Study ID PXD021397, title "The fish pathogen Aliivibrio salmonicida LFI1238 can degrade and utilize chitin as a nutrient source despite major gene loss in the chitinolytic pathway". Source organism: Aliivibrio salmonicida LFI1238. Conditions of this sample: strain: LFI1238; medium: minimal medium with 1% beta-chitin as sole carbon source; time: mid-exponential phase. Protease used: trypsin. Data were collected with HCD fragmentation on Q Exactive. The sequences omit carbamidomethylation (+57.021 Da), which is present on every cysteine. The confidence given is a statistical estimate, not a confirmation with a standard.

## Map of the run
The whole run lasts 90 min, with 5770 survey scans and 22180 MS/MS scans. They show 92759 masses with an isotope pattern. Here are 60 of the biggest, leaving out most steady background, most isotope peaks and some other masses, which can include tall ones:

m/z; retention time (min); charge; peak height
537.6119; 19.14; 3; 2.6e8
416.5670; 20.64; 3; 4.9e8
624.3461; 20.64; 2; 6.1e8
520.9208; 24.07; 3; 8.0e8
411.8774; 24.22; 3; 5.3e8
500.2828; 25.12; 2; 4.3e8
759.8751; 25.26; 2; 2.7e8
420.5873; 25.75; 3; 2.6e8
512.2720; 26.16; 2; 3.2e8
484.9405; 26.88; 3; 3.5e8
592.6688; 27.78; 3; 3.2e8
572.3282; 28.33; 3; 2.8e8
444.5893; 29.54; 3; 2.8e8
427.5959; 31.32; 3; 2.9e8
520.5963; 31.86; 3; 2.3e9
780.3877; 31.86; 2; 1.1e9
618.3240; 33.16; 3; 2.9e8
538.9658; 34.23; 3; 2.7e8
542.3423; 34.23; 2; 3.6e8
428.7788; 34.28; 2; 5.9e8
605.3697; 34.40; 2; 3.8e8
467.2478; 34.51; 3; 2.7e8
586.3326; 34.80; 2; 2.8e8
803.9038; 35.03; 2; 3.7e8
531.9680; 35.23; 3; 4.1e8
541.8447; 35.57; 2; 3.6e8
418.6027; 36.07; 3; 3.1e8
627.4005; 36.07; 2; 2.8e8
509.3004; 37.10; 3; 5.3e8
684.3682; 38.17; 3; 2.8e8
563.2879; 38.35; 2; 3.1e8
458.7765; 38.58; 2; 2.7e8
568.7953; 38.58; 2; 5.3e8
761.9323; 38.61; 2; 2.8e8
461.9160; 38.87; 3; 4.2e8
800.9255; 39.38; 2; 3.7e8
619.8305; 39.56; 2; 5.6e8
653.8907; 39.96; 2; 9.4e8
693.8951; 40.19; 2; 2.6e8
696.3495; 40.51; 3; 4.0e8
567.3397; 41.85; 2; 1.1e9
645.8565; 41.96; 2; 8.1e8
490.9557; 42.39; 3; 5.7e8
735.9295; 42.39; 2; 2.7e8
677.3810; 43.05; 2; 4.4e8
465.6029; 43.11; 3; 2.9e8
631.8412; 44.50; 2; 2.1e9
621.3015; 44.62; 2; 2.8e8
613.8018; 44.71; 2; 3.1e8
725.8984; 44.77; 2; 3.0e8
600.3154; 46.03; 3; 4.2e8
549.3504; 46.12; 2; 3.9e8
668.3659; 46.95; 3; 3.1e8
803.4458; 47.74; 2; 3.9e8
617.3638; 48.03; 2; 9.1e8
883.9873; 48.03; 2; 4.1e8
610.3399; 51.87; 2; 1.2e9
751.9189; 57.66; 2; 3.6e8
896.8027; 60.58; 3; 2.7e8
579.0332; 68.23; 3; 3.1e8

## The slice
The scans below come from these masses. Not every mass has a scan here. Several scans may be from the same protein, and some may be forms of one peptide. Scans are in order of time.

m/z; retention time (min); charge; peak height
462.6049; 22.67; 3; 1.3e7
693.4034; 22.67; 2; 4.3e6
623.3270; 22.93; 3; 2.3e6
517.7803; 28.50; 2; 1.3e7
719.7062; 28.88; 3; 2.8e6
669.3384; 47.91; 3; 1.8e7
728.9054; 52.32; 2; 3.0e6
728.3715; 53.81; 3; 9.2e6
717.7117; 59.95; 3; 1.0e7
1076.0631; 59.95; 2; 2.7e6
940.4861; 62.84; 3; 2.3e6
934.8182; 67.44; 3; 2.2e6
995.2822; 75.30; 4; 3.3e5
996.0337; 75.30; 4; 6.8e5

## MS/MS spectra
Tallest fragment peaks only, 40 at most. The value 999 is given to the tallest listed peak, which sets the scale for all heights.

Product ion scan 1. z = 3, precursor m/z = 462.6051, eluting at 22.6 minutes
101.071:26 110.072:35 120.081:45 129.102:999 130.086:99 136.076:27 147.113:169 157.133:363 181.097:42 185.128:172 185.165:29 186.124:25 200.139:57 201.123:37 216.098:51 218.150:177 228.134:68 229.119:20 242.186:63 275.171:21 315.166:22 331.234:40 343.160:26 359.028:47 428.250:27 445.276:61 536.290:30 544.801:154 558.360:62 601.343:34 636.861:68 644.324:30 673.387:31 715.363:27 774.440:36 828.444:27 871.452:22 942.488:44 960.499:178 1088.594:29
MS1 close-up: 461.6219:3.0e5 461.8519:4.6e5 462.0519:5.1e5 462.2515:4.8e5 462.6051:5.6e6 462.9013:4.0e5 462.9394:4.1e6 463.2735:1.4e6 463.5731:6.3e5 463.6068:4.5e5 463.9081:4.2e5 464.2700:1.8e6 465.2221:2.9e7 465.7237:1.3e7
Peak labels:
147.11 y1 +K
218.15 y2 +A
331.23 y3 +I
445.28 y4 +N
558.36 y5 +L
673.39 y6 +D
774.44 y7 +T
960.50 y9 +GE
1088.59 y10 +K
544.80 y10++
601.34 y11++ +L
636.86 y12++ +A
185.13 b2 +IA
828.44 b8
129.10 y1-H2O
130.09 y1-NH3
200.14 y2-H2O
201.12 y2-NH3
428.25 y4-NH3
942.49 y9-H2O
536.29 y10-NH3++
157.13 a2
186.12 internal KG
228.13 internal LN
229.12 internal DL
242.19 internal LK
315.17 internal KGE
343.16 internal DLN
Interpretation: IALKGETDLNIAK
P(correct): 0.99
Other contenders: -
Protein: Outer membrane assembly protein (VSAL_I2229, B6EIY8)

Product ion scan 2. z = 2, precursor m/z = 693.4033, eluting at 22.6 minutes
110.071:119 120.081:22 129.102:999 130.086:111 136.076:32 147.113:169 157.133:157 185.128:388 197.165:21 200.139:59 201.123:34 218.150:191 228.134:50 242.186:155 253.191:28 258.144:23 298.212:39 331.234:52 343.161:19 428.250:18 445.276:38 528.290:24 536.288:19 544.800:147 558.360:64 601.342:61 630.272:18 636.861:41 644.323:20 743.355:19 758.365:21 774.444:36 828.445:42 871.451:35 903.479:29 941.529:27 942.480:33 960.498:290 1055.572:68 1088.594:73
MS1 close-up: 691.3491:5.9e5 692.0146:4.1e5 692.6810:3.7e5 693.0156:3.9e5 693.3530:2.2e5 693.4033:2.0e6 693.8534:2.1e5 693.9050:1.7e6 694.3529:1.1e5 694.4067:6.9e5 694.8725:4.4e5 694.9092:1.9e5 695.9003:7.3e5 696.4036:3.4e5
Same neutral mass as scan 1, at another charge and at about the same time. Shared peaks include that scan's y3, y4, y5, y9, y10, y10++, y11++ and y12++.
Peak labels:
147.11 y1 +K
218.15 y2 +A
331.23 y3 +I
445.28 y4 +N
558.36 y5 +L
903.48 y8 +ETD
960.50 y9 +G
1088.59 y10 +K
544.80 y10++
601.34 y11++ +L
636.86 y12++ +A
185.13 b2 +IA
298.21 b3 +L
828.45 b8
941.53 b9 +L
1055.57 b10 +N
528.29 b10++
129.10 y1-H2O
130.09 y1-NH3
200.14 y2-H2O
201.12 y2-NH3
428.25 y4-NH3
942.48 y9-H2O
536.29 y10-NH3++
157.13 a2
228.13 internal LN
242.19 internal LK
343.16 internal DLN
Interpretation: IALKGETDLNIAK
P(correct): 0.99
Other contenders: -
Protein: Outer membrane assembly protein (VSAL_I2229, B6EIY8)

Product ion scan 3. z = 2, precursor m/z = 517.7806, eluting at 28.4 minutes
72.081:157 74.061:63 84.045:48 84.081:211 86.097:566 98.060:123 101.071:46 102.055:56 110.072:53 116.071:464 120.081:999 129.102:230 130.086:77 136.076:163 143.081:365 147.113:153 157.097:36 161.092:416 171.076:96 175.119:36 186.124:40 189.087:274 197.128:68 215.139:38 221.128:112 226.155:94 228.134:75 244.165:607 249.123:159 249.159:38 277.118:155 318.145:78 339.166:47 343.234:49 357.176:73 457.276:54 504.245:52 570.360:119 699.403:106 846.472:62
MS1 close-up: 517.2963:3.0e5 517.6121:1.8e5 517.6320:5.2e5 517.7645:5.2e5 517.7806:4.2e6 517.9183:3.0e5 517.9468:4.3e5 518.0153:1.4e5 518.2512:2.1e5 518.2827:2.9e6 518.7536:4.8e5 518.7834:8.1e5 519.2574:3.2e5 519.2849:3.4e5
Peak labels:
147.11 y1 +K
244.17 y2 +P
343.23 y3 +V
457.28 y4 +N
570.36 y5 +L
699.40 y6 +E
846.47 y7 +F
189.09 b2 +ST
129.10 y1-H2O
130.09 y1-NH3
226.16 y2-H2O
171.08 b2-H2O
318.15 b3-H2O
161.09 a2
197.13 internal VP
221.13 internal TF-CO
228.13 internal LN
249.12 internal TF
277.12 internal FE
339.17 internal ELN-H2O
357.18 internal ELN
504.25 internal FELN
72.08 Imm-V
74.06 Imm-T
84.05 Imm-E-H2O
84.08 Imm-K-NH3
86.10 Imm-L/I
102.06 Imm-E
120.08 Imm-F
Interpretation: STFELNVPK
P(correct): 0.99
Other contenders: -
Protein: Outer membrane assembly protein (VSAL_I2229, B6EIY8)

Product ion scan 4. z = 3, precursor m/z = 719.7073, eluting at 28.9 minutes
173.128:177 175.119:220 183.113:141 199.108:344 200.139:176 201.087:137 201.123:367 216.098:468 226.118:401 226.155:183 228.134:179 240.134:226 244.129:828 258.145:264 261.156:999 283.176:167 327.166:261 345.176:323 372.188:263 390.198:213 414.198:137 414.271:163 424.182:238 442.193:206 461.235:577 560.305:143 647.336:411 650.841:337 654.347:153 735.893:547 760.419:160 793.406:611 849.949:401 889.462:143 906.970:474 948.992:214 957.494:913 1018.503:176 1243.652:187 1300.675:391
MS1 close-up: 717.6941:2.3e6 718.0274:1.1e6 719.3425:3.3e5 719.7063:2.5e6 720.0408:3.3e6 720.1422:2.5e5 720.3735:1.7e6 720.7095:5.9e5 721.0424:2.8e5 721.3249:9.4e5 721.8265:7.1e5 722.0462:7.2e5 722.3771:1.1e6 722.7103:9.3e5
Peak labels:
261.16 y2 +NK
390.20 y3 +E
461.24 y4 +A
560.31 y5 +V
647.34 y6 +S
760.42 y7 +I
889.46 y8 +E
1018.50 y9 +E
1243.65 y11 +PK
1300.68 y12 +G
650.84 y12++
735.89 y14++ +GI
793.41 y15++ +D
849.95 y16++ +L
906.97 y17++ +N
957.49 y18++ +T
244.13 b3 +SGV
345.18 b4 +T
372.19 y3-H2O
226.12 b3-H2O
327.17 b4-H2O
442.19 b5-NH3
173.13 internal VT-CO
183.11 internal VT-H2O
200.14 internal NL-CO
201.09 internal AE
201.12 internal VT
216.10 internal TN
226.16 internal PK
228.13 internal NL
240.13 internal KE-H2O
258.15 internal KE
283.18 internal GPK
414.20 internal VAEN
Interpretation: SGVTNLDGIGPKEEISVAENK
P(correct): 0.99
Other contenders: -
Protein: Outer membrane assembly protein (VSAL_I2229, B6EIY8)

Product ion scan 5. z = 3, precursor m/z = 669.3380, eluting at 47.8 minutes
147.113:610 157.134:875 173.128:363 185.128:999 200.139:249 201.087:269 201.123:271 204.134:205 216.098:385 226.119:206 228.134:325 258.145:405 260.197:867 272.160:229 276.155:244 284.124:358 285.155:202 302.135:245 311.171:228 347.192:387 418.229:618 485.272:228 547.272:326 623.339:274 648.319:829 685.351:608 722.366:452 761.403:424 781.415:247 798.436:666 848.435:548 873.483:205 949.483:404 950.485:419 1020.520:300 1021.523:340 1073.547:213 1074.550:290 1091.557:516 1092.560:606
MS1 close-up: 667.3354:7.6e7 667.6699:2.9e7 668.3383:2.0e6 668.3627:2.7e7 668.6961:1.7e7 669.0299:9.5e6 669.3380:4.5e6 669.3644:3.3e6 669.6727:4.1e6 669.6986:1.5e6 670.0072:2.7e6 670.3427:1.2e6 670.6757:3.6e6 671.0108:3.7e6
Peak labels:
147.11 y1 +K
260.20 y2 +L
623.34 y5 +TFD
873.48 y7 +HL
722.37 y12++
201.12 b2 +LS
311.17 b3-H2O
173.13 a2
Interpretation: LSQFSPGEWTHLTFDLK
P(correct): 0.90
Other contenders: -
Protein: Outer membrane assembly protein (VSAL_I2229, B6EIY8)

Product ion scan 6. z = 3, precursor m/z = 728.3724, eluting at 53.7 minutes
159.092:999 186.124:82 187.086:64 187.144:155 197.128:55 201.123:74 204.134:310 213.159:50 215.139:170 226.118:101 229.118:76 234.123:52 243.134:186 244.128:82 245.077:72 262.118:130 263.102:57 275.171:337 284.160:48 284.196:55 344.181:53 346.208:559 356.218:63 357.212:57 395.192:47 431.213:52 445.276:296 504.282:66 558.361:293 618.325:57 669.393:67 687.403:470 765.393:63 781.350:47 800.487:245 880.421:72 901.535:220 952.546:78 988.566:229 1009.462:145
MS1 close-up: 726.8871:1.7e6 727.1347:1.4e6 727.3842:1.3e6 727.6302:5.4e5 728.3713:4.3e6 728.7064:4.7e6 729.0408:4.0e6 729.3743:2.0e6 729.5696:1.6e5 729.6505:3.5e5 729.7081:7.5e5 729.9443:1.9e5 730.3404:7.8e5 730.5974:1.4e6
Peak labels:
204.13 y2 +GK
275.17 y3 +A
346.21 y4 +A
445.28 y5 +V
558.36 y6 +L
687.40 y7 +E
800.49 y8 +L
901.54 y9 +T
988.57 y10 +S
229.12 b2 +ID
357.21 b3 +K
504.28 b4 +F
618.33 b5 +N
765.39 b6 +F
880.42 b7 +D
1009.46 b8 +E
186.12 y2-H2O
669.39 y7-H2O
244.13 b4-NH3++
201.12 a2
187.14 internal TL-CO
197.13 internal TL-H2O
213.16 internal LV
215.14 internal TL
234.12 internal FN-CO
243.13 internal LE
245.08 internal DE
262.12 internal FN
263.10 internal FD
284.20 internal LVA
344.18 internal TLE
356.22 internal LEL
431.21 internal STLE
159.09 Imm-W
Interpretation: IDKFNFDEWSTLELVAAGK
P(correct): 0.99
Other contenders: -
Protein: Outer membrane assembly protein (VSAL_I2229, B6EIY8)

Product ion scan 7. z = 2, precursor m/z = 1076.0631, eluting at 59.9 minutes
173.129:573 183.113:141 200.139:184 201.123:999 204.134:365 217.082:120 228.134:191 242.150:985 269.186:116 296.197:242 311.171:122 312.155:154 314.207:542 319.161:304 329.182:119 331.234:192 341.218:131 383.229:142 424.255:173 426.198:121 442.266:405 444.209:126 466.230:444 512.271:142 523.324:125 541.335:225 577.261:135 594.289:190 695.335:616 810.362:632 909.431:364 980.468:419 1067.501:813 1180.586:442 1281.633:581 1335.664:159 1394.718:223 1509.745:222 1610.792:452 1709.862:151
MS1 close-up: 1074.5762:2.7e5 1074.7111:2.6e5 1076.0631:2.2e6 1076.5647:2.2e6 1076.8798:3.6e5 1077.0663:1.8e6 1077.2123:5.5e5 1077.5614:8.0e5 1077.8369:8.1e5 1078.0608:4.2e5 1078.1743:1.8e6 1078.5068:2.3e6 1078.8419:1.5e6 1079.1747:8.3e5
Peak labels:
204.13 y2 +GK
319.16 y3 +D
466.23 y4 +F
594.29 y5 +Q
695.34 y6 +T
810.36 y7 +D
909.43 y8 +V
980.47 y9 +A
1067.50 y10 +S
1180.59 y11 +L
1281.63 y12 +T
1394.72 y13 +L
1509.75 y14 +D
1610.79 y15 +T
1709.86 y16 +V
201.12 b2 +SL
314.21 b3 +L
442.27 b4 +Q
541.34 b5 +V
577.26 y5-NH3
183.11 b2-H2O
296.20 b3-H2O
424.26 b4-H2O
523.32 b5-H2O
173.13 a2
200.14 internal QV-CO
217.08 internal TD
228.13 internal QV
242.15 internal LQ
311.17 internal QVT-H2O
329.18 internal QVT
341.22 internal LQV
444.21 internal QVTD
Interpretation: SLLQVTDLTLSAVDTQFDGK
P(correct): 0.99
Other contenders: -
Protein: Outer membrane assembly protein (VSAL_I2229, B6EIY8)

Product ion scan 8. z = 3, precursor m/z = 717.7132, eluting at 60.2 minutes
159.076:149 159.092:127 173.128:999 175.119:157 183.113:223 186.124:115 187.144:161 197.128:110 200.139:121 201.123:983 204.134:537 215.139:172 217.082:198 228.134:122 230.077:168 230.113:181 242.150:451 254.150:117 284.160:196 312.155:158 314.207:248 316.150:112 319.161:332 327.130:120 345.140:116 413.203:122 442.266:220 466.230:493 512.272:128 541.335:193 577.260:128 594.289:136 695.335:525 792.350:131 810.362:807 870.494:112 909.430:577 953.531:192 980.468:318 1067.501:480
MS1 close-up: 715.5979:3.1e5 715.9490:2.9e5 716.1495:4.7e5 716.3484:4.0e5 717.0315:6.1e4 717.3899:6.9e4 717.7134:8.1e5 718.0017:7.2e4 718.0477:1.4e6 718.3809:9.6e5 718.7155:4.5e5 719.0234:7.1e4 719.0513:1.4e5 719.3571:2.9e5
The same neutral mass as scan 7, at another charge and at about the same time. Shared peaks include scan 7's y3, y4, y5, y6, y7, y8, y9 and y10.
Peak labels:
204.13 y2 +GK
319.16 y3 +D
466.23 y4 +F
594.29 y5 +Q
695.34 y6 +T
810.36 y7 +D
909.43 y8 +V
980.47 y9 +A
1067.50 y10 +S
201.12 b2 +SL
314.21 b3 +L
442.27 b4 +Q
541.34 b5 +V
870.49 b8 +TDL
186.12 y2-H2O
577.26 y5-NH3
792.35 y7-H2O
183.11 b2-H2O
953.53 b9-H2O
173.13 a2
159.08 internal SA
187.14 internal LT-CO
197.13 internal LT-H2O
200.14 internal QV-CO
215.14 internal LT
217.08 internal TD
228.13 internal QV
230.11 internal TQ
242.15 internal LQ
316.15 internal VTD
327.13 internal DTQ-H2O
345.14 internal DTQ
Interpretation: SLLQVTDLTLSAVDTQFDGK
P(correct): 0.99
Other contenders: -
Protein: Outer membrane assembly protein (VSAL_I2229, B6EIY8)

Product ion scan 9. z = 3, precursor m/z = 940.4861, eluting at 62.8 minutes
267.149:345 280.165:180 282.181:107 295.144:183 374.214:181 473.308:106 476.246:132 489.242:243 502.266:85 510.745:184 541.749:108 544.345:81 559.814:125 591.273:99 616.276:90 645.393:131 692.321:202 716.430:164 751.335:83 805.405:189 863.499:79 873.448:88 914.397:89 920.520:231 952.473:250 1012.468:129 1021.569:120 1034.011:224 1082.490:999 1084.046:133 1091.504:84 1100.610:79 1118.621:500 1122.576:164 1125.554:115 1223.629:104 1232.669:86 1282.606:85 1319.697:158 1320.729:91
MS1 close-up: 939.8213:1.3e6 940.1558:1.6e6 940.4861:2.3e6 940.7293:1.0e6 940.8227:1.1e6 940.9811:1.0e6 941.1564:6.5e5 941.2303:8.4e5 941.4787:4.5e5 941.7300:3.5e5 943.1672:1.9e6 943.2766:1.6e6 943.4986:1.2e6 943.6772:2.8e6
Peak labels:
473.31 y4
544.35 y5 +A
645.39 y6 +T
716.43 y7 +A
863.50 y8 +F
920.52 y9 +G
1021.57 y10 +T
1118.62 y11 +P
559.81 y11++
1232.67 y12 +N
1319.70 y13 +S
295.14 b2 +FF
1100.61 y11-H2O
267.15 a2
502.27 internal PSIGF
Interpretation: FFPSIGFSIGNM(ox)ALSNPTGFATANLVK picked at isotope +2
P(correct): 0.90
Other contenders: -
Protein: Outer membrane assembly protein (VSAL_I2229, B6EIY8)

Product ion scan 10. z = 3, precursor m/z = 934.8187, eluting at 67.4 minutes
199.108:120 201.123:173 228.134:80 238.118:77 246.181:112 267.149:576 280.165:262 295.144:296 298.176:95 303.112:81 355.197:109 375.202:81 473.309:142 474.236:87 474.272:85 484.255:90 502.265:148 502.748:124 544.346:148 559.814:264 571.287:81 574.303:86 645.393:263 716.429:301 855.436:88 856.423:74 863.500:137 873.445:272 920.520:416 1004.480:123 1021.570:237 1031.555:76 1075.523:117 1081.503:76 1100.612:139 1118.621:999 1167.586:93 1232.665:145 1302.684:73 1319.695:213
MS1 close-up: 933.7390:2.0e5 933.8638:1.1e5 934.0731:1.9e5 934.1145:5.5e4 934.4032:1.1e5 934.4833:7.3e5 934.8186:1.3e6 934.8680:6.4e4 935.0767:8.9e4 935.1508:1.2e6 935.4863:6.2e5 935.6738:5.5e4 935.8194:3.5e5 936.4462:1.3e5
Peak labels:
246.18 y2 +VK
473.31 y4 +NL
544.35 y5 +A
645.39 y6 +T
716.43 y7 +A
863.50 y8 +F
920.52 y9 +G
1021.57 y10 +T
1118.62 y11 +P
559.81 y11++
1232.67 y12 +N
1319.70 y13 +S
295.14 b2 +FF
1167.59 b11
1100.61 y11-H2O
574.30 b5-H2O
267.15 a2
199.11 internal PT
201.12 internal SI
228.13 internal NL
280.17 internal PSI-H2O
298.18 internal PSI
303.11 internal GNM
355.20 internal PSIG
474.24 internal PTGFA
502.27 internal PSIGF
Interpretation: FFPSIGFSIGNMALSNPTGFATANLVK picked at isotope +1
P(correct): 0.99
Other contenders: -
Protein: Outer membrane assembly protein (VSAL_I2229, B6EIY8)

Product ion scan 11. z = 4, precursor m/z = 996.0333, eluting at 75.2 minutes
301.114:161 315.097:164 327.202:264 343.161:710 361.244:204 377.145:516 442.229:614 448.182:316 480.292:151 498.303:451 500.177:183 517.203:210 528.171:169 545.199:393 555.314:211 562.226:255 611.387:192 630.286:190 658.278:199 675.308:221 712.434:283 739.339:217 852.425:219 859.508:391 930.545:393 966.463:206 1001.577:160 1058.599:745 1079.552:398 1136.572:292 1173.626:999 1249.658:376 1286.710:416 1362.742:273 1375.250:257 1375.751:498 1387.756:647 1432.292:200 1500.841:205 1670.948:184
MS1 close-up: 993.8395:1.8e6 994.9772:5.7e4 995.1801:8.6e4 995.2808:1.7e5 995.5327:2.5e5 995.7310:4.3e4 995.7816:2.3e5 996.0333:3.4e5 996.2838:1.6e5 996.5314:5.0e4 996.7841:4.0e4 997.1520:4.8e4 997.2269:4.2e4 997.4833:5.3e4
Peak labels:
361.24 y3 +TLK
498.30 y4 +H
611.39 y5 +L
712.43 y6 +T
859.51 y7 +F
930.55 y8 +A
1001.58 y9 +A
1058.60 y10 +G
1173.63 y11 +D
1286.71 y12 +L
1387.76 y13 +T
1500.84 y14 +I
1670.95 y16 +GL
1375.25 y25++
377.15 b3 +FDN
448.18 b4 +A
562.23 b5 +N
675.31 b6 +I
480.29 y4-H2O
545.20 b5-NH3
658.28 b6-NH3
301.11 internal DNA
327.20 internal INV
343.16 internal NID
442.23 internal DINV
739.34 internal PLFDHE
1375.75 y25++ isotope
Interpretation: FDNANIDINVLPLFDHEINIGLITLDGAAFTLHTLK picked at isotope +3
P(correct): 0.90
Other contenders: FDNANIDINVLPLFDHEIN(deam)IGLITLDGAAFTLHTLK picked at isotope +2 0.05
Either deamidation, or the instrument picked a heavier isotope.
Protein: Outer membrane assembly protein (VSAL_I2229, B6EIY8)

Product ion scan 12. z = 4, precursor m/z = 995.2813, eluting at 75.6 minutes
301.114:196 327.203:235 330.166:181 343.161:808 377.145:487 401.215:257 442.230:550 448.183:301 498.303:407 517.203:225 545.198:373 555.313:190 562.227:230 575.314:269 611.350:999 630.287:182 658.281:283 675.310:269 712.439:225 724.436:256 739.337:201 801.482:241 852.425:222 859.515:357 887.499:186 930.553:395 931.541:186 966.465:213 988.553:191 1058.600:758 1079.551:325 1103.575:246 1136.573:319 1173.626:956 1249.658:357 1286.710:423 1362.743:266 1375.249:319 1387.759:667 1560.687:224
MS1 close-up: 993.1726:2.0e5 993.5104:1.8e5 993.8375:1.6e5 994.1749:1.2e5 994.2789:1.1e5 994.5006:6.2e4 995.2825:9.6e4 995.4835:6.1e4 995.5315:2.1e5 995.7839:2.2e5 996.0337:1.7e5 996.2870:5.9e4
Peak labels:
498.30 y4
712.44 y6 +TL
1058.60 y10
1173.63 y11 +D
1286.71 y12 +L
1387.76 y13 +T
1375.25 y25++
377.15 b3 +FDN
448.18 b4 +A
562.23 b5 +N
675.31 b6 +I
545.20 b5-NH3
658.28 b6-NH3
301.11 internal DNA
327.20 internal INV
330.17 internal TLD
343.16 internal NID
442.23 internal DINV
739.34 internal PLFDHE
Interpretation: FDNANIDINVLPLFDHEINIGLITLDGAAFTLHTLK
P(correct): 0.90
Other contenders: -
Protein: Outer membrane assembly protein (VSAL_I2229, B6EIY8)

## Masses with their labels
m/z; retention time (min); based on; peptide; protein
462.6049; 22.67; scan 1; IALKGETDLNIAK; Outer membrane assembly protein (B6EIY8)
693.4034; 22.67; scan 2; IALKGETDLNIAK; Outer membrane assembly protein (B6EIY8)
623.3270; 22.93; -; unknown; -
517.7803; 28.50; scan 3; STFELNVPK; Outer membrane assembly protein (B6EIY8)
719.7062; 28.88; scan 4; SGVTNLDGIGPKEEISVAENK; Outer membrane assembly protein (B6EIY8)
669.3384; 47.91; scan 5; LSQFSPGEWTHLTFDLK; Outer membrane assembly protein (B6EIY8)
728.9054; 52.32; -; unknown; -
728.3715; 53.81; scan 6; IDKFNFDEWSTLELVAAGK; Outer membrane assembly protein (B6EIY8)
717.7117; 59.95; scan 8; SLLQVTDLTLSAVDTQFDGK; Outer membrane assembly protein (B6EIY8)
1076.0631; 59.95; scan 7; SLLQVTDLTLSAVDTQFDGK; Outer membrane assembly protein (B6EIY8)
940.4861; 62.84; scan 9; FFPSIGFSIGNM(ox)ALSNPTGFATANLVK picked at isotope +2; Outer membrane assembly protein (B6EIY8)
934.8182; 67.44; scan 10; FFPSIGFSIGNMALSNPTGFATANLVK picked at isotope +1; Outer membrane assembly protein (B6EIY8)
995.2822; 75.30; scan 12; FDNANIDINVLPLFDHEINIGLITLDGAAFTLHTLK; Outer membrane assembly protein (B6EIY8)
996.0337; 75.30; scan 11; FDNANIDINVLPLFDHEINIGLITLDGAAFTLHTLK picked at isotope +3; Outer membrane assembly protein (B6EIY8)

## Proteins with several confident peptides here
- Scans 1, 2, 3, 4, 5, 6, 7, 8, 9, 10, 11 and 12: 8 peptides of Outer membrane assembly protein (VSAL_I2229, B6EIY8). These scans cover residues 61-144, 206-222, 230-242, 272-290, 300-308 and 349-368 of its 719 residues.